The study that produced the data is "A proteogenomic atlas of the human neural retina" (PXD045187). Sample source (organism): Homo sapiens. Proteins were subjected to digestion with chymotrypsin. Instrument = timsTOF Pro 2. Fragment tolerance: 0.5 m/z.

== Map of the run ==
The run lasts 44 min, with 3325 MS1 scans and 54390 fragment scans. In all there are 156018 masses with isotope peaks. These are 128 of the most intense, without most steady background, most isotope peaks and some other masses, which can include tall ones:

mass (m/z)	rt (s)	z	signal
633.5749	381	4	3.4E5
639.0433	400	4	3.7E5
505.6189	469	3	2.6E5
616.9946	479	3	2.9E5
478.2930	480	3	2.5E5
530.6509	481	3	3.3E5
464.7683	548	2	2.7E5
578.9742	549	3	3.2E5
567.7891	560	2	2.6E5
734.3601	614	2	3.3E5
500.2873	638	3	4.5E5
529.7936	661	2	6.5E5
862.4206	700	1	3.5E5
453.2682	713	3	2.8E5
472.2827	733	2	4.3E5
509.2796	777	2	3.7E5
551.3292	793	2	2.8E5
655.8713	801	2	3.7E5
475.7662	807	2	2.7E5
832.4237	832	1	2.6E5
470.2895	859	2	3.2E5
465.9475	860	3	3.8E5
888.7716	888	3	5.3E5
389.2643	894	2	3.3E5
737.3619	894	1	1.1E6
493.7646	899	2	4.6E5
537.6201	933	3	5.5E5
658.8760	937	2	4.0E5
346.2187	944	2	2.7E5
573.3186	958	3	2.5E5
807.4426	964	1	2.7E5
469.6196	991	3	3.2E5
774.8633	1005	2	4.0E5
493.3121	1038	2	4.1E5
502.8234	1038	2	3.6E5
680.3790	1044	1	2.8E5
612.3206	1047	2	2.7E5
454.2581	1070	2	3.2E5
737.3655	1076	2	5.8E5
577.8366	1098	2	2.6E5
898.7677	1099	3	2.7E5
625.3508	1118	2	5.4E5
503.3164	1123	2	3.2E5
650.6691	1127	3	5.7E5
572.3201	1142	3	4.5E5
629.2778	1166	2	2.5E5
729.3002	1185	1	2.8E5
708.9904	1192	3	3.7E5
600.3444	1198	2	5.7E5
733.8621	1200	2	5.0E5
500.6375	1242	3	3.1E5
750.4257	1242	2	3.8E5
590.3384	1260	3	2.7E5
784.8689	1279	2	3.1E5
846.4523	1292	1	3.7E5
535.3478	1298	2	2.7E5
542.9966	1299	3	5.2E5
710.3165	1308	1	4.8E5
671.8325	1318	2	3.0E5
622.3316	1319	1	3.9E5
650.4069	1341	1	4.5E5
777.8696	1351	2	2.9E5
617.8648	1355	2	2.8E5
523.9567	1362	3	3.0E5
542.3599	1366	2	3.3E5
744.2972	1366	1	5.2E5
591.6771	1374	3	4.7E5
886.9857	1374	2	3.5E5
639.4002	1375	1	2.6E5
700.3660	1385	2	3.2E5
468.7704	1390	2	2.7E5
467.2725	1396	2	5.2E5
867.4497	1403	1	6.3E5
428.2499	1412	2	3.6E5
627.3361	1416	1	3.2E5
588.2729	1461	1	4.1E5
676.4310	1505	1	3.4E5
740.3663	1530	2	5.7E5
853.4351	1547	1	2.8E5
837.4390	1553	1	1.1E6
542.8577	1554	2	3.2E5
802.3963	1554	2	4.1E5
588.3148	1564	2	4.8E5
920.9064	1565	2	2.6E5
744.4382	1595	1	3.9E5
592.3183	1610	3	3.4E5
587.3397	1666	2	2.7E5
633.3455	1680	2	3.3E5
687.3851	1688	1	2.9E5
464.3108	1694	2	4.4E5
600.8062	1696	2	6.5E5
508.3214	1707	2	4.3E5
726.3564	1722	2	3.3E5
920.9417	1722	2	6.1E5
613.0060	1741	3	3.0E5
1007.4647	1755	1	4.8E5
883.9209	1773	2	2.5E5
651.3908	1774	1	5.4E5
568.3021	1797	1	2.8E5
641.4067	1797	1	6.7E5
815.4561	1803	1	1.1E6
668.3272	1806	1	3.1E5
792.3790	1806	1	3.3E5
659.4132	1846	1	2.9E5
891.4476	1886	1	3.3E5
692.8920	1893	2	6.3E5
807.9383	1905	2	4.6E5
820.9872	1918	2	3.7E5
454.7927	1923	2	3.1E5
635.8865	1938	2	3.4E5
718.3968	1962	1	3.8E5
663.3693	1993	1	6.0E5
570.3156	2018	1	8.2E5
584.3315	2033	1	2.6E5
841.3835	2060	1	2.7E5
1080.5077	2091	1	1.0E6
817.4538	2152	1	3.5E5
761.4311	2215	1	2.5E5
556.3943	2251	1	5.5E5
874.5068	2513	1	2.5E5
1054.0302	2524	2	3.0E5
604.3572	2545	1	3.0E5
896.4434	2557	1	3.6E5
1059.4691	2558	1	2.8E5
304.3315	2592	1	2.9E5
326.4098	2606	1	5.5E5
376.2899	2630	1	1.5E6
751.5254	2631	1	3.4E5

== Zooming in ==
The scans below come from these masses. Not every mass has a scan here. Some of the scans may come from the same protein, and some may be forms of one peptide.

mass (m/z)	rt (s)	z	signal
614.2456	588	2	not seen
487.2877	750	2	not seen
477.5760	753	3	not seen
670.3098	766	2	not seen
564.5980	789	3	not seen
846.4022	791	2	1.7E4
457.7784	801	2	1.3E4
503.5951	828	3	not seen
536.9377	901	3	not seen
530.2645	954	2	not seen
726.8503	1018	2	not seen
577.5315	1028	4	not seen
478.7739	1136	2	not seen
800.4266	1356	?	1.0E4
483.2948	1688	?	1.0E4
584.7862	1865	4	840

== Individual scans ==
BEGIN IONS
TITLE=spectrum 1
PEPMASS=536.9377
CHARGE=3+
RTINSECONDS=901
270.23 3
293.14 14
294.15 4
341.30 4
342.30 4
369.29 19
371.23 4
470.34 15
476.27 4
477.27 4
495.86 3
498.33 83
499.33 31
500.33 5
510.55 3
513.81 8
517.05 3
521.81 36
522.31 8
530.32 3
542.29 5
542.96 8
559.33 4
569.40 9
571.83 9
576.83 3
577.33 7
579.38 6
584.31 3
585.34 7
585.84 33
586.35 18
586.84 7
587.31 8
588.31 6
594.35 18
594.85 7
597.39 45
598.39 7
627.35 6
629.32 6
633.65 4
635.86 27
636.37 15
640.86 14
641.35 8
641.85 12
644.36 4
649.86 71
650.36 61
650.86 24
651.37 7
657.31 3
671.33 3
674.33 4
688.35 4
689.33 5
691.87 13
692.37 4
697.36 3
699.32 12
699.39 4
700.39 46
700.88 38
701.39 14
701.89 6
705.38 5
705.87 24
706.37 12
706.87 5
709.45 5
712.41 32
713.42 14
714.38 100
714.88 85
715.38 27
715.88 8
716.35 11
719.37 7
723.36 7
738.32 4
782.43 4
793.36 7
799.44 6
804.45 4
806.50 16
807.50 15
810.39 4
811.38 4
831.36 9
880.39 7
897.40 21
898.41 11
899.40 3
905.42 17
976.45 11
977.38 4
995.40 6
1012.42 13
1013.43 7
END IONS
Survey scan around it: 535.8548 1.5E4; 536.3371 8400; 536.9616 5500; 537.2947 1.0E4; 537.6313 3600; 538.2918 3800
Peptide: RLVEVDSSRQQEY (confidence 99%)
From: Lamin-B2 (LMNB2, Q03252)
Ion assignments: 270.23: b2 | 293.14: y2-18 | 341.30: a3 | 369.29: b3 | 470.34: a4 | 498.33: b4 | 499.33: b4 isotope | 521.81: b9(2+) | 569.40: a5 | 579.38: b5-18 | 585.84: b10(2+) | 597.39: b5 | 598.39: b5 isotope | 640.86: b11-18(2+) | 649.86: b11(2+) | 706.37: y5-17 | 712.41: b6 | 713.42: b6 isotope | 714.38: b12(2+) | 723.36: y5 | 799.44: b7 | 810.39: y6 | 897.40: y7 | 898.41: y7 isotope | 1012.42: y8 | 1013.43: y8 isotope

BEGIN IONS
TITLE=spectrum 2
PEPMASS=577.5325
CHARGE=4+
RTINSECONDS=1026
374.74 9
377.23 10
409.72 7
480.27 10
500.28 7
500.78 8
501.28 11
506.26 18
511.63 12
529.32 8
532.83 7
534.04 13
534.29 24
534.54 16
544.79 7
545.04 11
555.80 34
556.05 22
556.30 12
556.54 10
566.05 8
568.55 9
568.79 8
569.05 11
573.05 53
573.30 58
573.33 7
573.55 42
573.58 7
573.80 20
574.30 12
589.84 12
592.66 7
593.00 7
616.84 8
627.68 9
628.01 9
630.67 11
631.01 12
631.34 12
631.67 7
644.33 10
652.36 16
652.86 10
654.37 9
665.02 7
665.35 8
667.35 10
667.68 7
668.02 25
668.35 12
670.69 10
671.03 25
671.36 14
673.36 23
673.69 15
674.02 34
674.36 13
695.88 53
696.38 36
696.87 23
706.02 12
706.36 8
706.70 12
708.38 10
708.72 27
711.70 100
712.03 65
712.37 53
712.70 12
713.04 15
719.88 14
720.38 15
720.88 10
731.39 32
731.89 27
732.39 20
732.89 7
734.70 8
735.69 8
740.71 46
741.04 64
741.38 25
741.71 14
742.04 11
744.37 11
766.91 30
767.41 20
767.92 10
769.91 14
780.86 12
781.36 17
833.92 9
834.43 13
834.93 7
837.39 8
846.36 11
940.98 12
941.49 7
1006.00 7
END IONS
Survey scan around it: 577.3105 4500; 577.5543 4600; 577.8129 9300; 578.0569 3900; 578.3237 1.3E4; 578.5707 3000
Peptide: SSDQNDKAASAAREELKEARM (confidence 99%)
From: Lamin-B2 (LMNB2, Q03252)
Ion assignments: 377.23: y3 | 506.26: y4 | 573.30: prec-18(4+) | 573.80: b12(2+) | 616.84: y10(2+) | 695.88: y12(2+) | 711.70: y19(3+) | 731.39: y13(2+) | 741.04: y20(3+) | 766.91: y14(2+) | 780.86: b15(2+) | 837.39: b16(2+) | 846.36: b8

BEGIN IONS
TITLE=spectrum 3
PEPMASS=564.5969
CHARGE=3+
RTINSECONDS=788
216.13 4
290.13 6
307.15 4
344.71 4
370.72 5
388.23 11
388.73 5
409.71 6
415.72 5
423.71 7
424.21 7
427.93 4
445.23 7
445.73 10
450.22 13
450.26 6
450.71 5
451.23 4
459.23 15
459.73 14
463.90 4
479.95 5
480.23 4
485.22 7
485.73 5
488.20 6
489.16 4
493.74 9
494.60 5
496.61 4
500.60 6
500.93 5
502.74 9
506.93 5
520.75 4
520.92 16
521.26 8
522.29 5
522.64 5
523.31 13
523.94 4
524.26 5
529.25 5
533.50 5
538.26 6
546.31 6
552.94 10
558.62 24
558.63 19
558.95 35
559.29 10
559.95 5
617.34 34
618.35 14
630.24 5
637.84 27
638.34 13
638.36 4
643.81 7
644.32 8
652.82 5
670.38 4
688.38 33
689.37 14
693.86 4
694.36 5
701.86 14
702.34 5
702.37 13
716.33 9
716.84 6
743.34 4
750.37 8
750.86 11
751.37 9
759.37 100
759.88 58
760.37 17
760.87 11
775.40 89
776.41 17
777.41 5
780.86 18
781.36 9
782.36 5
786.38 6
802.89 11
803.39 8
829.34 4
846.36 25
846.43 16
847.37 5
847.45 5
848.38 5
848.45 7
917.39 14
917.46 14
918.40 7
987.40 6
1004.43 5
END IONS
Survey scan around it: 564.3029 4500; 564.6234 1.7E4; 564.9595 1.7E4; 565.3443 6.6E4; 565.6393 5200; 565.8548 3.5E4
Peptide: SSDQNDKAASAAREEL (confidence 99%)
From: Lamin-B2 (LMNB2, Q03252)
Ion assignments: 290.13: b3 | 388.23: b7(2+) or y7(2+) | 450.22: b9-18(2+) or y9-18(2+) | 459.23: b9(2+) or y9(2+) | 493.74: b10-18(2+) | 502.74: b10(2+) | 523.31: y10(2+) | 538.26: b11(2+) | 546.31: y4 | 558.95: prec-18(3+) | 617.34: y5 | 618.35: y5 isotope | 630.24: b6-17 | 637.84: y12(2+) | 670.38: y6-18 | 688.38: y6 | 689.37: y6 isotope | 701.86: y13(2+) | 716.33: b14(2+) | 759.37: y14(2+) | 775.40: y7 | 776.41: y7 isotope | 780.86: b15(2+) | 802.89: y15(2+) | 846.36: b8 or y8 | 917.39: b9 or y9 | 1004.43: b10

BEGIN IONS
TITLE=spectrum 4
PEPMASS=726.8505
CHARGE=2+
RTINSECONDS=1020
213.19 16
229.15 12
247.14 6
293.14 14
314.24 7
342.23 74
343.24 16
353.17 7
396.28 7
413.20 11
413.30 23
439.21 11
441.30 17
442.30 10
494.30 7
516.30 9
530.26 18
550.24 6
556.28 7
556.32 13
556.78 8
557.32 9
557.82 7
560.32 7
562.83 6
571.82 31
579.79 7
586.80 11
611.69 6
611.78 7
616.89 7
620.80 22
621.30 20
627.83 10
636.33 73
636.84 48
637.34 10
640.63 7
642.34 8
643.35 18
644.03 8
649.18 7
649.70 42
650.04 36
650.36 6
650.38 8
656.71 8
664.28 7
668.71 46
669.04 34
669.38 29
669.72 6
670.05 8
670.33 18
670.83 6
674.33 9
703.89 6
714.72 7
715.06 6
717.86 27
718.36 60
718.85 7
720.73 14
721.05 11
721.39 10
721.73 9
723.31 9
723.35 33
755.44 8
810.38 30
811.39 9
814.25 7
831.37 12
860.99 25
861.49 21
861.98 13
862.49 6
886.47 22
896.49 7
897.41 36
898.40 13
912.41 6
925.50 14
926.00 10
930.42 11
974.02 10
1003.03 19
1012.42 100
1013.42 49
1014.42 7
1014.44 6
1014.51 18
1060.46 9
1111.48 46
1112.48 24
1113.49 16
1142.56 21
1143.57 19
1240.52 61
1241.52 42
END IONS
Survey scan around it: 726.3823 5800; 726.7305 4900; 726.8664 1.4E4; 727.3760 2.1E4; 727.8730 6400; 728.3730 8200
Relative to scan 1, this peptide measures about 156.10 Da lighter. Recurring here: scan 1's y5, y6, y7 and y8. Moved by the same mass: scan 1's b3 to 213.19 (b2 here), b4 to 342.23 (b3 here), b5 to 441.30 (b4 here), b6 to 556.32 (b5 here), b7 to 643.35 (b6 here).
Peptide: LVEVDSSRQQEY (confidence 99%)
From: Lamin-B2 (LMNB2, Q03252)
Ion assignments: 213.19: b2 | 293.14: y2-18 | 314.24: a3 | 342.23: b3 | 413.30: a4 | 439.21: y3 | 441.30: b4 | 550.24: y4-17 | 556.32: b5 | 571.82: b10(2+) | 611.78: y10-18(2+) | 620.80: y10(2+) | 636.33: b11(2+) | 643.35: b6 | 717.86: prec-18(2+) | 723.35: y5 | 810.38: y6 | 811.39: y6 isotope | 886.47: b8 | 897.41: y7 | 898.40: y7 isotope | 1012.42: y8 | 1013.42: y8 isotope | 1111.48: y9 | 1112.48: y9 isotope | 1142.56: b10 | 1143.57: b10 isotope | 1240.52: y10 | 1241.52: y10 isotope

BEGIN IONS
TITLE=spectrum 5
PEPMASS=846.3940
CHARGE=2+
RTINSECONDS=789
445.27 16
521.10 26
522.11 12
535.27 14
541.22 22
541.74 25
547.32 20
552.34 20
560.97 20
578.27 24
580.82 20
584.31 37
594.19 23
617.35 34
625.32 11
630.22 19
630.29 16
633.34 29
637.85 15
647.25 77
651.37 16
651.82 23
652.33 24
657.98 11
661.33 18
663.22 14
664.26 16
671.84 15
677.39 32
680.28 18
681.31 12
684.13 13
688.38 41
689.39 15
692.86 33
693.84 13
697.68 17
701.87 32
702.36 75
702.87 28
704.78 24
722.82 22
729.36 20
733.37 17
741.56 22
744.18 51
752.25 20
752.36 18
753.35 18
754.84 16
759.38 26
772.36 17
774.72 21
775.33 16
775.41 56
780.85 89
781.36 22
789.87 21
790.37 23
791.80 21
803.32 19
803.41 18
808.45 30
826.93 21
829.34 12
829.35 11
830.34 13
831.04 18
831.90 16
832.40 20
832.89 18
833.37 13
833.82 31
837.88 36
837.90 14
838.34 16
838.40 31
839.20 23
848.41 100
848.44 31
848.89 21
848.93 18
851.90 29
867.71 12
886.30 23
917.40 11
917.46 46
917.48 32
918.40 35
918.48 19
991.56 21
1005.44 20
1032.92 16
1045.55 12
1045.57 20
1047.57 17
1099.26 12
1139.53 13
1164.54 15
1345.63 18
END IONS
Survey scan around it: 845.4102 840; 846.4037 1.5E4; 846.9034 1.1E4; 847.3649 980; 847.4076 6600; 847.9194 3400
Same neutral mass as scan 3, at another charge and at about the same time. Recurring here: that scan's b15(2+), y5, y6, y7, y12(2+) and y13(2+).
Peptide: SSDQNDKAASAAREEL (confidence 99%)
From: Lamin-B2 (LMNB2, Q03252)
Ion assignments: 580.82: y11(2+) | 617.35: y5 | 630.22: b6-17 | 637.85: y12(2+) | 647.25: b6 | 688.38: y6 | 689.39: y6 isotope | 701.87: y13(2+) | 775.41: y7 | 780.85: b15(2+) | 829.35: b8-17 | 837.88: prec-18(2+) | 917.46: y9 | 1045.57: y10

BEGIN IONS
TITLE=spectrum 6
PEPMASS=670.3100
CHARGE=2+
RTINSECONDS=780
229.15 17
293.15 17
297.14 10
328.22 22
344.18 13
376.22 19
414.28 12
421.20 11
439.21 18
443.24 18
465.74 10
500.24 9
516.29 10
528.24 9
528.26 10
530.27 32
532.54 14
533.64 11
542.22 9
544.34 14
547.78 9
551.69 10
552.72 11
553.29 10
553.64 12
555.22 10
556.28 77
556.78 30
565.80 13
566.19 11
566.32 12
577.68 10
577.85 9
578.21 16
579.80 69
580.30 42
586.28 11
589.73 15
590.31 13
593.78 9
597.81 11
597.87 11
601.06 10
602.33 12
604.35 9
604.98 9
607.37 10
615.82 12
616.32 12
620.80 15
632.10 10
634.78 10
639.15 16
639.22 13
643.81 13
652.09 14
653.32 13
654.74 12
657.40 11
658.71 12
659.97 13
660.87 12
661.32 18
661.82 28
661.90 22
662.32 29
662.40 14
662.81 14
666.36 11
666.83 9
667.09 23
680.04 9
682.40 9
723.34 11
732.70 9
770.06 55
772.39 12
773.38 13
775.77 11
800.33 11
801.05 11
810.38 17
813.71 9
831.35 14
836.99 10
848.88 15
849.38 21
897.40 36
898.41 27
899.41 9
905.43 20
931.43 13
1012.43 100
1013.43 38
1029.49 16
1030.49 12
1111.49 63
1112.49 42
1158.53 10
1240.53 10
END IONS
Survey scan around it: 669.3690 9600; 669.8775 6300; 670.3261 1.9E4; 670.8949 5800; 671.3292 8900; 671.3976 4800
Against scan 4, the neutral mass is about 113.08 Da lighter. Recurring here: that scan's y3, y5, y6, y7, y8, y9, y10 and y10(2+). Moved by the same mass: scan 4's b3 to 229.15 (b2 here), b4 to 328.22 (b3 here), b5 to 443.24 (b4 here), b6 to 530.27 (b5 here), b8 to 773.38 (b7 here).
Peptide: VEVDSSRQQEY (confidence 99%)
From: Lamin-B2 (LMNB2, Q03252)
Ion assignments: 229.15: b2 | 293.15: y2-18 | 328.22: b3 | 421.20: y3-18 | 439.21: y3 | 443.24: b4 | 530.27: b5 | 556.28: y9(2+) | 579.80: b10(2+) | 620.80: y10(2+) | 661.32: prec-18(2+) | 723.34: y5 | 773.38: b7 | 810.38: y6 | 897.40: y7 | 1012.43: y8 | 1013.43: y8 isotope | 1029.49: b9 | 1030.49: b9 isotope | 1111.49: y9 | 1112.49: y9 isotope | 1158.53: b10 | 1240.53: y10

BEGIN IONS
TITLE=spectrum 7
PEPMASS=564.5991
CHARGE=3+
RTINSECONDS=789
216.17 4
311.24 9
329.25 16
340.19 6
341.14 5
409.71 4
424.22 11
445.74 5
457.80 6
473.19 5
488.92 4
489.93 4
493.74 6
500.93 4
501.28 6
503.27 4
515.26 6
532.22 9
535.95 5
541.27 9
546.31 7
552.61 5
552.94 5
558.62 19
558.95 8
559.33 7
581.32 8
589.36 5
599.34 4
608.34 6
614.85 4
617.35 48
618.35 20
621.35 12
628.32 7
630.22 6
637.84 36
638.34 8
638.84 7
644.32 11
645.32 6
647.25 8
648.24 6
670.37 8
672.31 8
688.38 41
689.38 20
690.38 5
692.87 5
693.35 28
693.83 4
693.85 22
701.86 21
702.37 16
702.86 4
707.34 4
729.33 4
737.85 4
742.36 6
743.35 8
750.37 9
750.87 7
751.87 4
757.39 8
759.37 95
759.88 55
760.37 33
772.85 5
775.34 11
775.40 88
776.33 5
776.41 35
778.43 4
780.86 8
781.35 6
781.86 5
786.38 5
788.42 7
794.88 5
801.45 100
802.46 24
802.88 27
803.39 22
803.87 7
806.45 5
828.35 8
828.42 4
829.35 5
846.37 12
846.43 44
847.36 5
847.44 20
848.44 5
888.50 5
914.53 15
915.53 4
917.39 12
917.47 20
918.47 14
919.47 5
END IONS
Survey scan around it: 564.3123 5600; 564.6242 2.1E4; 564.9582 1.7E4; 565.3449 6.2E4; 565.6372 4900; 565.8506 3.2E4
The same neutral mass as scan 5, at another charge and at about the same time. The peaks in common include that scan's b6, b15(2+), y5, y6, y7, y12(2+) and y13(2+).
Peptide: SSDQNDKAASAAREEL (confidence 99%)
From: Lamin-B2 (LMNB2, Q03252)
Ion assignments: 532.22: b5 | 546.31: y4 | 558.62: prec-18(3+) | 599.34: y5-18 | 617.35: y5 | 618.35: y5 isotope | 630.22: b6-17 | 637.84: y12(2+) | 647.25: b6 | 670.37: y6-18 | 688.38: y6 | 689.38: y6 isotope | 701.86: y13(2+) | 750.37: y14-18(2+) | 759.37: y14(2+) | 775.40: y7 | 776.33: y7 isotope | 780.86: b15(2+) | 802.88: y15(2+) | 846.43: y8 | 847.36: y8 isotope | 917.39: b9 or y9

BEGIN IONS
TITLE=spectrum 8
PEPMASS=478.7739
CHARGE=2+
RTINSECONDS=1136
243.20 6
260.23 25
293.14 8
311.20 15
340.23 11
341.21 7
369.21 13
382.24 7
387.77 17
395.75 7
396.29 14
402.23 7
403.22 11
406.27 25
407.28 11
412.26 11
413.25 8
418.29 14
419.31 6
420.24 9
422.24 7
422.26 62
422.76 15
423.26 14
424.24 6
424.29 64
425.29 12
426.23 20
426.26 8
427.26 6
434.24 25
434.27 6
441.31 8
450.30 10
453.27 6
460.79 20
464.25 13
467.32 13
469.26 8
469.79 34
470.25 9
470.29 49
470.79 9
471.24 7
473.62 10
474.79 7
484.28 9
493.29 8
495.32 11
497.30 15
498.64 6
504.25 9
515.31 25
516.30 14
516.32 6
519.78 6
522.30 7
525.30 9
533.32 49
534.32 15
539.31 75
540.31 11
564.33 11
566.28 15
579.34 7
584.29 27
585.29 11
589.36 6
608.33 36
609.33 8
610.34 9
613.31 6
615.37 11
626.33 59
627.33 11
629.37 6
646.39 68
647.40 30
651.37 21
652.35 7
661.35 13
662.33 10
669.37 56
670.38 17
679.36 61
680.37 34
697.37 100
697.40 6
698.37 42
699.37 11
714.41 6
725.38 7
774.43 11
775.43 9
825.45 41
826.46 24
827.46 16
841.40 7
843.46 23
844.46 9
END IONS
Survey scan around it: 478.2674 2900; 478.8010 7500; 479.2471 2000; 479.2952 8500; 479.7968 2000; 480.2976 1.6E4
Peptide: [-17.0265]-QAKLDSAKL (confidence 99%)
From: Lamin-B2 (LMNB2, Q03252)
Ion assignments: 243.20: y2-17 | 260.23: y2 | 293.14: b3-18 | 311.20: b3 | 387.77: y7(2+) | 406.27: b4-18 | 418.29: y4 | 424.29: b4 | 425.29: b4 isotope | 469.79: prec-18(2+) | 515.31: y5-18 | 522.30: b5-17 | 533.32: y5 | 534.32: y5 isotope | 539.31: b5 | 540.31: b5 isotope | 608.33: b6-18 | 626.33: b6 | 627.33: b6 isotope | 629.37: y6-17 | 646.39: y6 | 647.40: y6 isotope | 679.36: b7-18 | 680.37: b7-18 isotope | 697.37: b7 | 774.43: y7 | 825.45: b8 | 826.46: b8 isotope

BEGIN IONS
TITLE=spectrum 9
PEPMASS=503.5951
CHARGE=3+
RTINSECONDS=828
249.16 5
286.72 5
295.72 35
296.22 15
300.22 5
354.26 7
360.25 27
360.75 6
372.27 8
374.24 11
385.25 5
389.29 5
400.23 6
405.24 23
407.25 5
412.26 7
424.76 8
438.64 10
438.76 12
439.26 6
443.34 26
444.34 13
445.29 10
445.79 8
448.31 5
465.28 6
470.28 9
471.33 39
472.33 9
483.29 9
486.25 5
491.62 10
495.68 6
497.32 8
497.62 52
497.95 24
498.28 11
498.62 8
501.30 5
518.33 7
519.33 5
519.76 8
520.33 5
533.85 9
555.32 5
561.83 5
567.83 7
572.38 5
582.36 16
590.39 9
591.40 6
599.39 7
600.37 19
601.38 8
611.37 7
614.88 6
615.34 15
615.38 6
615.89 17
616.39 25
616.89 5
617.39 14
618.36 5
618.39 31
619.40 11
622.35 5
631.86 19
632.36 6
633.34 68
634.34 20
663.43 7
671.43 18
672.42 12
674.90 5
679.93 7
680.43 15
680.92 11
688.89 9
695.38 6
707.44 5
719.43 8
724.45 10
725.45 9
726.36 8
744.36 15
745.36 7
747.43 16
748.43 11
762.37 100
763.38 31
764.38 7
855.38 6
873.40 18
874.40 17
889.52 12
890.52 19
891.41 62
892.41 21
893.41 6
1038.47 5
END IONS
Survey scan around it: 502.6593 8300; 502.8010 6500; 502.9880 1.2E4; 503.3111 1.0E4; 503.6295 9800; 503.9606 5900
Peptide: RKSVFEEEVRET (confidence 99%)
From: Lamin-B2 (LMNB2, Q03252)
Ion assignments: 249.16: y2 | 354.26: b3-18 | 372.27: b3 | 374.24: b6(2+) | 405.24: y3 | 438.76: b7(2+) | 443.34: a4 | 471.33: b4 | 472.33: b4 isotope | 486.25: y4-18 | 497.62: prec-18(3+) | 519.76: y8(2+) | 590.39: a5 | 600.37: b5-18 | 615.34: y5-18 | 618.39: b5 | 619.40: b5 isotope | 633.34: y5 | 634.34: y5 isotope | 695.38: b11(2+) | 747.43: b6 | 762.37: y6 | 763.38: y6 isotope | 891.41: y7 | 892.41: y7 isotope | 1038.47: y8

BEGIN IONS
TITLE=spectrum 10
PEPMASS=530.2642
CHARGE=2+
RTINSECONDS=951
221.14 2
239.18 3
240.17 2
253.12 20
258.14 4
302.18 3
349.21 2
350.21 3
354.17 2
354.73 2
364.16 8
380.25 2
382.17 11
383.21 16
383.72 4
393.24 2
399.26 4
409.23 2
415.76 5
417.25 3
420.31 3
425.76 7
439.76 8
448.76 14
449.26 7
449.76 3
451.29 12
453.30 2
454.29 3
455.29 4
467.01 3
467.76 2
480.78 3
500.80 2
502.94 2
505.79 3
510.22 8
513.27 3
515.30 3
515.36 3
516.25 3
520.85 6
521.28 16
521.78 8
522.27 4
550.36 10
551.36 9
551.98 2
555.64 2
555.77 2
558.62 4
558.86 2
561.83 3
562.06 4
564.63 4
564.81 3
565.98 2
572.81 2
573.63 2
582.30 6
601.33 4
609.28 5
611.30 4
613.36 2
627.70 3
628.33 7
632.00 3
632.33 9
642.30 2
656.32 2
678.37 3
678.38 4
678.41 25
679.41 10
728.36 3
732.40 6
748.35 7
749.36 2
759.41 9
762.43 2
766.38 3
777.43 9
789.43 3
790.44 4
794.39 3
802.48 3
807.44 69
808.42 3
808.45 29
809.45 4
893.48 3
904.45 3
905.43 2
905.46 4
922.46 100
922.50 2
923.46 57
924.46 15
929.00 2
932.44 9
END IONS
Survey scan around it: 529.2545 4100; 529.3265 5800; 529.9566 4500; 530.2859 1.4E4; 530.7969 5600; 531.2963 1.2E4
Peptide: HDEQVRLY (confidence 99%)
From: Lamin-B2 (LMNB2, Q03252)
Ion assignments: 253.12: b2 | 354.17: a3 | 364.16: b3-18 | 382.17: b3 | 383.21: b6(2+) | 439.76: b7(2+) | 451.29: y3 | 510.22: b4 | 521.28: prec-18(2+) | 550.36: y4 | 609.28: b5 | 678.41: y5 | 679.41: y5 isotope | 748.35: b6-17 | 749.36: b6-17 isotope | 789.43: y6-18 | 790.44: y6-17 | 807.44: y6 | 808.42: y6 isotope | 904.45: y7-18 | 905.46: y7-17 | 922.46: y7

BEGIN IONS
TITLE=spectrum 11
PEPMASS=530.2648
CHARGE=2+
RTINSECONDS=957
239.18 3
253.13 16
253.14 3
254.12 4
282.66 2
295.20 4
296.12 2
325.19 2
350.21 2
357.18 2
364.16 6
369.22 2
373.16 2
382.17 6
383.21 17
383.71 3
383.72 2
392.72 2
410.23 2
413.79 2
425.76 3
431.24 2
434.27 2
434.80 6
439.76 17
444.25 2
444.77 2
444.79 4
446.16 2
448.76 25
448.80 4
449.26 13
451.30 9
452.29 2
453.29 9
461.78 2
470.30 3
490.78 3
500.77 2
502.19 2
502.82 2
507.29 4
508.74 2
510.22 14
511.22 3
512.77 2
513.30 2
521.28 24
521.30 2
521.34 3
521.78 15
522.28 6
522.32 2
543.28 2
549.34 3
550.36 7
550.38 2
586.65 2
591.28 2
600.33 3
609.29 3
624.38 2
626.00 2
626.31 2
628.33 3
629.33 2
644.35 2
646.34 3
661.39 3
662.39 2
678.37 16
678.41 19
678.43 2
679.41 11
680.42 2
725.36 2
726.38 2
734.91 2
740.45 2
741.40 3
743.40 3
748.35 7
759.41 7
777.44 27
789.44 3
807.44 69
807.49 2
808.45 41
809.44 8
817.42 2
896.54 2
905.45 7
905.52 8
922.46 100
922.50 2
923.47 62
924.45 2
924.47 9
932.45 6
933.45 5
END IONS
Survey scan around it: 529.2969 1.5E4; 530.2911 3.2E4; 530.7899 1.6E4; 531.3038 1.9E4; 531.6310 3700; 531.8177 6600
The same precursor as scan 10 and at about the same time. Recurring here: that scan's b5, b6(2+), b7(2+), y3, y4, y5, y6 and y7.
Peptide: HDEQVRLY (confidence 99%)
From: Lamin-B2 (LMNB2, Q03252)
Ion assignments: 253.13: b2 | 295.20: y2 | 364.16: b3-18 | 382.17: b3 | 383.21: b6(2+) | 439.76: b7(2+) | 451.30: y3 | 452.29: y3 isotope | 510.22: b4 | 511.22: b4 isotope | 521.28: prec-18(2+) | 550.36: y4 | 591.28: b5-18 | 609.29: b5 | 661.39: y5-17 | 678.41: y5 | 748.35: b6-17 | 789.44: y6-18 | 807.44: y6 | 905.52: y7-17 | 922.46: y7

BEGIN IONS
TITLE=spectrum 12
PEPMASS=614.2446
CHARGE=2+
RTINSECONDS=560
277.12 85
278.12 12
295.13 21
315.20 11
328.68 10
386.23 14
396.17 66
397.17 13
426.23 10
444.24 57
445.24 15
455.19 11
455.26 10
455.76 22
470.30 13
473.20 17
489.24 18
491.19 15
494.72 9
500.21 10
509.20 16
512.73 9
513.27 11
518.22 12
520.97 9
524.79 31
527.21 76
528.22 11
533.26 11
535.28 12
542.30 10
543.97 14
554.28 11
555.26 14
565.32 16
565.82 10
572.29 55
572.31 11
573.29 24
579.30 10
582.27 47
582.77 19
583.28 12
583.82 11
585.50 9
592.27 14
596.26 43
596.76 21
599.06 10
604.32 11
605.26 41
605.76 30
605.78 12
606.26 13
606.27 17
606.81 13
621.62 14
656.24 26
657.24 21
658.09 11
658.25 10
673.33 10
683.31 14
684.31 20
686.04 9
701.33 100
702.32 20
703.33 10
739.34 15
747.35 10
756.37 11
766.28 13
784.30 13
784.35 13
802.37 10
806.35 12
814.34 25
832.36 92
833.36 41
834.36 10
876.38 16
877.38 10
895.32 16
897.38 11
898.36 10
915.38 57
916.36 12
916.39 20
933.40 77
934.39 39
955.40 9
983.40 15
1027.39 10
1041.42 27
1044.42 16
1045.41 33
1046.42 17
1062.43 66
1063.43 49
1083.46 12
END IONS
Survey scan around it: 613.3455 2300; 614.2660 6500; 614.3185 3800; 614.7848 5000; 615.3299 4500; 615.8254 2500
Peptide: DAKEQEMTEM[+15.9949] (confidence 99%)
From: Lamin-B2 (LMNB2, Q03252)
Ion assignments: 295.13: y2 | 315.20: b3 | 396.17: y3 | 397.17: y3 isotope | 426.23: b4-18 | 444.24: b4 | 445.24: b4 isotope | 509.20: y4-18 | 527.21: y4 | 528.22: y4 isotope | 554.28: b5-18 | 555.26: b5-17 | 572.29: b5 | 605.26: prec-18(2+) | 656.24: y5 | 683.31: b6-18 | 684.31: b6-17 | 701.33: b6 | 702.32: b6 isotope | 766.28: y6-18 | 784.30: y6 | 814.34: b7-18 | 832.36: b7 | 833.36: b7 isotope | 895.32: y7-18 | 915.38: b8-18 | 933.40: b8 | 934.39: b8 isotope | 1041.42: y8 | 1044.42: b9-18 | 1045.41: b9-17 | 1046.42: b9-17 isotope | 1062.43: b9 | 1063.43: b9 isotope

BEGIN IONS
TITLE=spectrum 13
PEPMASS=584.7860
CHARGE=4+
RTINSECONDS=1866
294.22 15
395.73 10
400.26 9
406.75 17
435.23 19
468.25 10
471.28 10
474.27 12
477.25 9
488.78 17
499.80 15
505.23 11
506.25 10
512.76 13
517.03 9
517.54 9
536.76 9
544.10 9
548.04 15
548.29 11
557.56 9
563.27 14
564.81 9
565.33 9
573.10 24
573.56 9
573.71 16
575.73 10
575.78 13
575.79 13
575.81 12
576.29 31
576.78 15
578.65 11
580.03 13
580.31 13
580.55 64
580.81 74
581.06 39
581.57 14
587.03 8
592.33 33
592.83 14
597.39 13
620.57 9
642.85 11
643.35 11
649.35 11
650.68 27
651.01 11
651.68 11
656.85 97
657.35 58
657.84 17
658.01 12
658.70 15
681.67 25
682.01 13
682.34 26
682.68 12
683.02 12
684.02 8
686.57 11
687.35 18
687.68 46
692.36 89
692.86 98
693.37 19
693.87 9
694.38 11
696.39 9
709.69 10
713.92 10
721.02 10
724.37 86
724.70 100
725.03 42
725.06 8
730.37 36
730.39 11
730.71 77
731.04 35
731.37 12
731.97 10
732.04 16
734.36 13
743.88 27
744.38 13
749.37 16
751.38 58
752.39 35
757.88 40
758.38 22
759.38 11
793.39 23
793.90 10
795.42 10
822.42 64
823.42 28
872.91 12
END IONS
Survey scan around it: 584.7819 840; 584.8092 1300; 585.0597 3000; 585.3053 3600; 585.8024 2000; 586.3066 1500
Peptide: AAEDRIRELEEAMAGERDKF (confidence 99%)
From: Lamin-B2 (LMNB2, Q03252)
Ion assignments: 294.22: y2 | 565.33: y4 | 580.55: prec-18(4+) | 592.33: b10(2+) | 656.85: b11(2+) | 692.36: b12(2+) | 724.70: b19(3+) | 751.38: y6 | 752.39: y6 isotope | 757.88: b13(2+) | 793.39: b14(2+) | 822.42: y7 | 823.42: y7 isotope

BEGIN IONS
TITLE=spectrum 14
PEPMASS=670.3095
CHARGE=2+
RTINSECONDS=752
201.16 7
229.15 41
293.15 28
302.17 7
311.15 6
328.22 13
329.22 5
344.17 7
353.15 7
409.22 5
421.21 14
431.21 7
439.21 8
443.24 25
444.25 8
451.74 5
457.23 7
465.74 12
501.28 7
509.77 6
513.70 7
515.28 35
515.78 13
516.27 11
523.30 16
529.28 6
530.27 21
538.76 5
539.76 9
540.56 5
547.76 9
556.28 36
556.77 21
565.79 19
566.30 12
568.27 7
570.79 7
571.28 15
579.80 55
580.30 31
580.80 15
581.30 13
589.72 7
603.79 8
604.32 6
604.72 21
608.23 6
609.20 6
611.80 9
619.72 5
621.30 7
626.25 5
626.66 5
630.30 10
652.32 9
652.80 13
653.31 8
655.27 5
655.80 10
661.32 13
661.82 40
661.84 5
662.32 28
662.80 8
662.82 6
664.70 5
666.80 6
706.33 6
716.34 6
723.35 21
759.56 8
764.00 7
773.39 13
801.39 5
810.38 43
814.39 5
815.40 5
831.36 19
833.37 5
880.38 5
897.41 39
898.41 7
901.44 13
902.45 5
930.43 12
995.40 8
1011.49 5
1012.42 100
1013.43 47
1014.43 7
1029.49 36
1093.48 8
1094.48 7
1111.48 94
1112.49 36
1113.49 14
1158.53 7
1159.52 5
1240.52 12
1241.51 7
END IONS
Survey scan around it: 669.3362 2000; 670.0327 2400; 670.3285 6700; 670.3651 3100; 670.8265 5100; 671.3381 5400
Same precursor as scan 6 and at about the same time. The peaks in common include scan 6's y3, y5, y6, y7, y8, y9, y9(2+) and y10.
Peptide: VEVDSSRQQEY (confidence 99%)
From: Lamin-B2 (LMNB2, Q03252)
Ion assignments: 201.16: a2 | 229.15: b2 | 293.15: y2-18 | 311.15: y2 | 328.22: b3 | 421.21: y3-18 | 439.21: y3 | 443.24: b4 | 444.25: b4 isotope | 515.28: b9(2+) | 530.27: b5 | 556.28: y9(2+) | 579.80: b10(2+) | 611.80: y10-18(2+) | 661.32: prec-18(2+) | 706.33: y5-17 | 723.35: y5 | 773.39: b7 | 810.38: y6 | 880.38: y7-17 | 897.41: y7 | 898.41: y7 isotope | 901.44: b8 | 902.45: b8 isotope | 995.40: y8-17 | 1011.49: b9-18 | 1012.42: y8 | 1013.43: y8 isotope | 1029.49: b9 | 1093.48: y9-18 | 1111.48: y9 | 1112.49: y9 isotope | 1158.53: b10 | 1159.52: b10 isotope | 1240.52: y10 | 1241.51: y10 isotope

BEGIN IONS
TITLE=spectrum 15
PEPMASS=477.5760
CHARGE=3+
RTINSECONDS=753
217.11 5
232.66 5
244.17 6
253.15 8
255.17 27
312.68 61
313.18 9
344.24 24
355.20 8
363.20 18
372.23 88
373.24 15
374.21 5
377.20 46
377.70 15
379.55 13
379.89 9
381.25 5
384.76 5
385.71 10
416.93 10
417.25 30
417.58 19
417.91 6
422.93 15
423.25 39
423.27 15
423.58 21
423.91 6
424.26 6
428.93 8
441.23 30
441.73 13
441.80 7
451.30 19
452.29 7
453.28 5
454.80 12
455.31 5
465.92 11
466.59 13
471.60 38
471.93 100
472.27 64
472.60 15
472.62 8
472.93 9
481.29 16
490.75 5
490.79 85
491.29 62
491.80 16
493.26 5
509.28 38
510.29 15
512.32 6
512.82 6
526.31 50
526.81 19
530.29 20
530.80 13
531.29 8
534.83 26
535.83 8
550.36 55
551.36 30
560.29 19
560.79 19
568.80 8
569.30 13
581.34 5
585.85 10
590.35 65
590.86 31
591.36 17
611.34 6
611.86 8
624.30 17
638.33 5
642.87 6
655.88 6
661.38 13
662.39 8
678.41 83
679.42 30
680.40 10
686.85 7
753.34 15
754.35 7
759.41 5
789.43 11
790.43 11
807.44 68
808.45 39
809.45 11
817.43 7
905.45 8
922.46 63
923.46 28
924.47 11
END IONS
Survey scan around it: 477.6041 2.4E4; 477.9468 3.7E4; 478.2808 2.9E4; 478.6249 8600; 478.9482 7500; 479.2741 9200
Compared with scan 11, the neutral mass is about 371.19 Da heavier. The peaks in common include that scan's y3, y4, y5, y6 and y7. Shifted by that mass, divided by the ion's charge: scan 11's b2 to 624.30 (b5 here), b3 to 753.34 (b6 here), b6(2+) to 568.80 (b9(2+) here).
Peptide: RSQHDEQVRLY (confidence 99%)
From: Lamin-B2 (LMNB2, Q03252)
Ion assignments: 244.17: b2 | 255.17: b4(2+) | 312.68: b5(2+) | 344.24: a3 | 355.20: b3-17 | 372.23: b3 | 373.24: b3 isotope | 377.20: b6(2+) | 417.25: b10(3+) | 441.23: b7(2+) | 451.30: y3 | 452.29: y3 isotope | 471.93: prec-18(3+) | 481.29: a4 | 490.79: b8(2+) | 509.28: b4 | 510.29: b4 isotope | 530.29: y8(2+) | 550.36: y4 | 568.80: b9(2+) | 624.30: b5 | 678.41: y5 | 679.42: y5 isotope | 753.34: b6 | 754.35: b6 isotope | 790.43: y6-17 | 807.44: y6 | 808.45: y6 isotope | 922.46: y7 | 923.46: y7 isotope

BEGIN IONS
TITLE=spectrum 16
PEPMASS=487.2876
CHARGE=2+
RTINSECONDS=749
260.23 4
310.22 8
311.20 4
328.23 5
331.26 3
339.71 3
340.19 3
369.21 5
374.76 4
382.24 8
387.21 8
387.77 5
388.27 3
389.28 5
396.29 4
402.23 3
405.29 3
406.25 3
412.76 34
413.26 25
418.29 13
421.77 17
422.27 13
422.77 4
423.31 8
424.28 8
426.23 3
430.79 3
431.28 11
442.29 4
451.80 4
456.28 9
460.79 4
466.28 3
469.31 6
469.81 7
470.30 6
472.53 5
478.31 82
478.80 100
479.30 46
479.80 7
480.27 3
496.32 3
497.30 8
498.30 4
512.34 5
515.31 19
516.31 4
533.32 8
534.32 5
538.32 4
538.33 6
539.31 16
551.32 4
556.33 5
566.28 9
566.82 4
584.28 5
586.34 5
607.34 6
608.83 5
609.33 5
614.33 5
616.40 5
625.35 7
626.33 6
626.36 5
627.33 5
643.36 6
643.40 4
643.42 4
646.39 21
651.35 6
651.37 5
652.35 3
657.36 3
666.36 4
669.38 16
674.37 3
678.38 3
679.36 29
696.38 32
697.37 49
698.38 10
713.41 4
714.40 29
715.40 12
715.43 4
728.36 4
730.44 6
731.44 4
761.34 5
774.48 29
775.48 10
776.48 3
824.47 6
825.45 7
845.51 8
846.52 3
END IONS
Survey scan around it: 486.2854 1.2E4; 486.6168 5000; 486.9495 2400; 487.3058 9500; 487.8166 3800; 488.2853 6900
Compared with scan 8, this peptide measures about 17.03 Da heavier. Recurring here: that scan's y2, y4, y5, y6 and y7. Shifted by that mass: scan 8's b3 to 328.23, b5 to 556.33, b6 to 643.36, b7 to 714.40.
Peptide: QAKLDSAKL (confidence 99%)
From: Lamin-B2 (LMNB2, Q03252)
Ion assignments: 260.23: y2 | 310.22: b3-18 | 328.23: b3 | 331.26: y3 | 418.29: y4 | 421.77: b8(2+) | 478.31: prec-18(2+) | 515.31: y5-18 | 533.32: y5 | 538.33: b5-18 | 539.31: b5-17 | 556.33: b5 | 625.35: b6-18 | 643.36: b6 | 646.39: y6 | 696.38: b7-18 | 697.37: b7-17 | 698.38: b7-17 isotope | 714.40: b7 | 715.40: b7 isotope | 774.48: y7 | 775.48: y7 isotope | 824.47: b8-18 | 845.51: y8 | 846.52: y8 isotope

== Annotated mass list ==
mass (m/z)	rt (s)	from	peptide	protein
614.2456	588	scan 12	DAKEQEMTEM[+15.9949]	LMNB2
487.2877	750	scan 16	QAKLDSAKL	LMNB2
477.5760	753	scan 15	RSQHDEQVRLY	LMNB2
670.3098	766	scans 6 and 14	VEVDSSRQQEY	LMNB2
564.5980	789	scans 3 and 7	SSDQNDKAASAAREEL	LMNB2
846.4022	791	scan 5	SSDQNDKAASAAREEL	LMNB2
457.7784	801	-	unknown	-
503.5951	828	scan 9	RKSVFEEEVRET	LMNB2
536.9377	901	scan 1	RLVEVDSSRQQEY	LMNB2
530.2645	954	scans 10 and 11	HDEQVRLY	LMNB2
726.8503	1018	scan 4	LVEVDSSRQQEY	LMNB2
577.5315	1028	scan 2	SSDQNDKAASAAREELKEARM	LMNB2
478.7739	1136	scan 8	[-17.0265]-QAKLDSAKL	LMNB2
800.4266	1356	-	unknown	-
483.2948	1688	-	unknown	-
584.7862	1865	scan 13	AAEDRIRELEEAMAGERDKF	LMNB2

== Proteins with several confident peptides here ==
- Scans 1, 2, 3, 4, 5, 6, 7, 8, 9, 10, 11, 12, 13, 14, 15 and 16: 11 peptides of Lamin-B2 (LMNB2, Q03252). These scans cover residues 222-233, 240-252, 264-274, 283-312, 330-349 and 354-363 of its 620 residues.